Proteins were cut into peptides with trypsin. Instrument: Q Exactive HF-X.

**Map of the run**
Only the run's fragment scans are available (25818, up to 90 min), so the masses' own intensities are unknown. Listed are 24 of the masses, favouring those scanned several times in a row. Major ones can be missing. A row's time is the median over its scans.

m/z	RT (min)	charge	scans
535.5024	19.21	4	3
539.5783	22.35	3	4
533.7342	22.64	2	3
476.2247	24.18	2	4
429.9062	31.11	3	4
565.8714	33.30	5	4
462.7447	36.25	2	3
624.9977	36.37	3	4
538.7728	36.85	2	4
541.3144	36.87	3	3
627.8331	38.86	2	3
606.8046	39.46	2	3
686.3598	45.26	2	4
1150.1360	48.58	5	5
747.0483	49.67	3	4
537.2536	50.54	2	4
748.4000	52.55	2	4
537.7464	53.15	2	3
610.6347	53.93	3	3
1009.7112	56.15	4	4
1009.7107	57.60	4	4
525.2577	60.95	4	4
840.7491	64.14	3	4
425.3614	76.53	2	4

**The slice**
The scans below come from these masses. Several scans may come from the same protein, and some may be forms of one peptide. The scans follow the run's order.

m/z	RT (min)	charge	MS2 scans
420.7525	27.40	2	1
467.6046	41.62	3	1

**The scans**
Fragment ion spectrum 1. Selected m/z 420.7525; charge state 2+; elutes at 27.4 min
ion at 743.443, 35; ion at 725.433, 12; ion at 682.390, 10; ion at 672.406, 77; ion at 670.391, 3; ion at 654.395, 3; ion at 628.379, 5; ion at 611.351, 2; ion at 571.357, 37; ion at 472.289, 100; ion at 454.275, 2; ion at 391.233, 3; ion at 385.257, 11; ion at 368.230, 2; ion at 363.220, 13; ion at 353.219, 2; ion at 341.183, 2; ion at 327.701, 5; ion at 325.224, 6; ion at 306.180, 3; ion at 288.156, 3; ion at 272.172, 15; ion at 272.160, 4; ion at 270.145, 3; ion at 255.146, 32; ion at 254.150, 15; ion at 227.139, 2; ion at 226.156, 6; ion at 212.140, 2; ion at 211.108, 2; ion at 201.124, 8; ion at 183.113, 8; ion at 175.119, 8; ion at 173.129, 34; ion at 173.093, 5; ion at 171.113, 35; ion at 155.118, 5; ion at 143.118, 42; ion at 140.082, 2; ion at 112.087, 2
Putative peptide: PSLASLPR (medium, 75%); VAERLPR (very low, 15%)
More than one peptide fits the precursor and some of the fragments.
Peak annotations (best match):
ion at 743.443, 35 y7+; ion at 725.433, 12 y7-H2O+; ion at 682.390, 10 ?; ion at 672.406, 77 ?; ion at 670.391, 3 ?; ion at 654.395, 3 ?; ion at 628.379, 5 ?; ion at 611.351, 2 ?; ion at 571.357, 37 ?; ion at 472.289, 100 y4+; ion at 454.275, 2 y4-H2O+; ion at 391.233, 3 ?; ion at 385.257, 11 y3+; ion at 368.230, 2 y3-NH3+; ion at 363.220, 13 y7-H2O++; ion at 353.219, 2 ?; ion at 341.183, 2 ?; ion at 327.701, 5 ?; ion at 325.224, 6 ?; ion at 306.180, 3 ?; ion at 288.156, 3 ?; ion at 272.172, 15 y2+; ion at 272.160, 4 internal SLA; ion at 270.145, 3 ?; ion at 255.146, 32 y2-NH3+; ion at 254.150, 15 internal SLA-H2O; ion at 227.139, 2 ?; ion at 226.156, 6 ?; ion at 212.140, 2 ?; ion at 211.108, 2 ?; ion at 201.124, 8 internal SL; ion at 183.113, 8 internal SL-H2O; ion at 175.119, 8 y1+; ion at 173.129, 34 internal SL-CO; ion at 173.093, 5 ?; ion at 171.113, 35 ?; ion at 155.118, 5 ?; ion at 143.118, 42 ?; ion at 140.082, 2 ?; ion at 112.087, 2 imm(R-NH3)

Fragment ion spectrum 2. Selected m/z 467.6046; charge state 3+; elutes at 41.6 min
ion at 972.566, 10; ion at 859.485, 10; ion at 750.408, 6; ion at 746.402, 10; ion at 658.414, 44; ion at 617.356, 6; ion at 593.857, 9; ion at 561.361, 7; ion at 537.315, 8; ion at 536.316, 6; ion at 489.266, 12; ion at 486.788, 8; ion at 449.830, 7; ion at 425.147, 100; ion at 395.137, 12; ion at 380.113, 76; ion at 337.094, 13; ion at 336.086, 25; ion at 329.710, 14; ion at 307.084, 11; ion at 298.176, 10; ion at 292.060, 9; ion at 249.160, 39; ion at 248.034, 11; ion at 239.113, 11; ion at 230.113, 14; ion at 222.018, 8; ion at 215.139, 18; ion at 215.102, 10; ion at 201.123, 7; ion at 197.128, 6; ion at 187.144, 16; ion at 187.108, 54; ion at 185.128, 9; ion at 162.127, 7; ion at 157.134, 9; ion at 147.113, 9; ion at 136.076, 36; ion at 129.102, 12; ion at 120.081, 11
Putative peptide: DVLTIIEKPTGSK (high, 99%)
Peak annotations:
ion at 972.566, 10 y9+; ion at 859.485, 10 y8+; ion at 750.408, 6 ?; ion at 746.402, 10 y7+; ion at 658.414, 44 ?; ion at 617.356, 6 y6+; ion at 593.857, 9 y11++; ion at 561.361, 7 ?; ion at 537.315, 8 y10++; ion at 536.316, 6 ?; ion at 489.266, 12 y5+; ion at 486.788, 8 y9++; ion at 449.830, 7 ?; ion at 425.147, 100 ?; ion at 395.137, 12 ?; ion at 380.113, 76 ?; ion at 337.094, 13 ?; ion at 336.086, 25 ?; ion at 329.710, 14 ?; ion at 307.084, 11 ?; ion at 298.176, 10 ?; ion at 292.060, 9 ?; ion at 249.160, 39 ?; ion at 248.034, 11 ?; ion at 239.113, 11 ?; ion at 230.113, 14 ?; ion at 222.018, 8 ?; ion at 215.139, 18 ?; ion at 215.102, 10 b2+; ion at 201.123, 7 ?; ion at 197.128, 6 ?; ion at 187.144, 16 ?; ion at 187.108, 54 a2+; ion at 185.128, 9 ?; ion at 162.127, 7 ?; ion at 157.134, 9 ?; ion at 147.113, 9 y1+; ion at 136.076, 36 ?; ion at 129.102, 12 y1-H2O+; ion at 120.081, 11 ?

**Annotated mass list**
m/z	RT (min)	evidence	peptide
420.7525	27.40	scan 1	PSLASLPR (uncertain)
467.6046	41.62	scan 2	DVLTIIEKPTGSK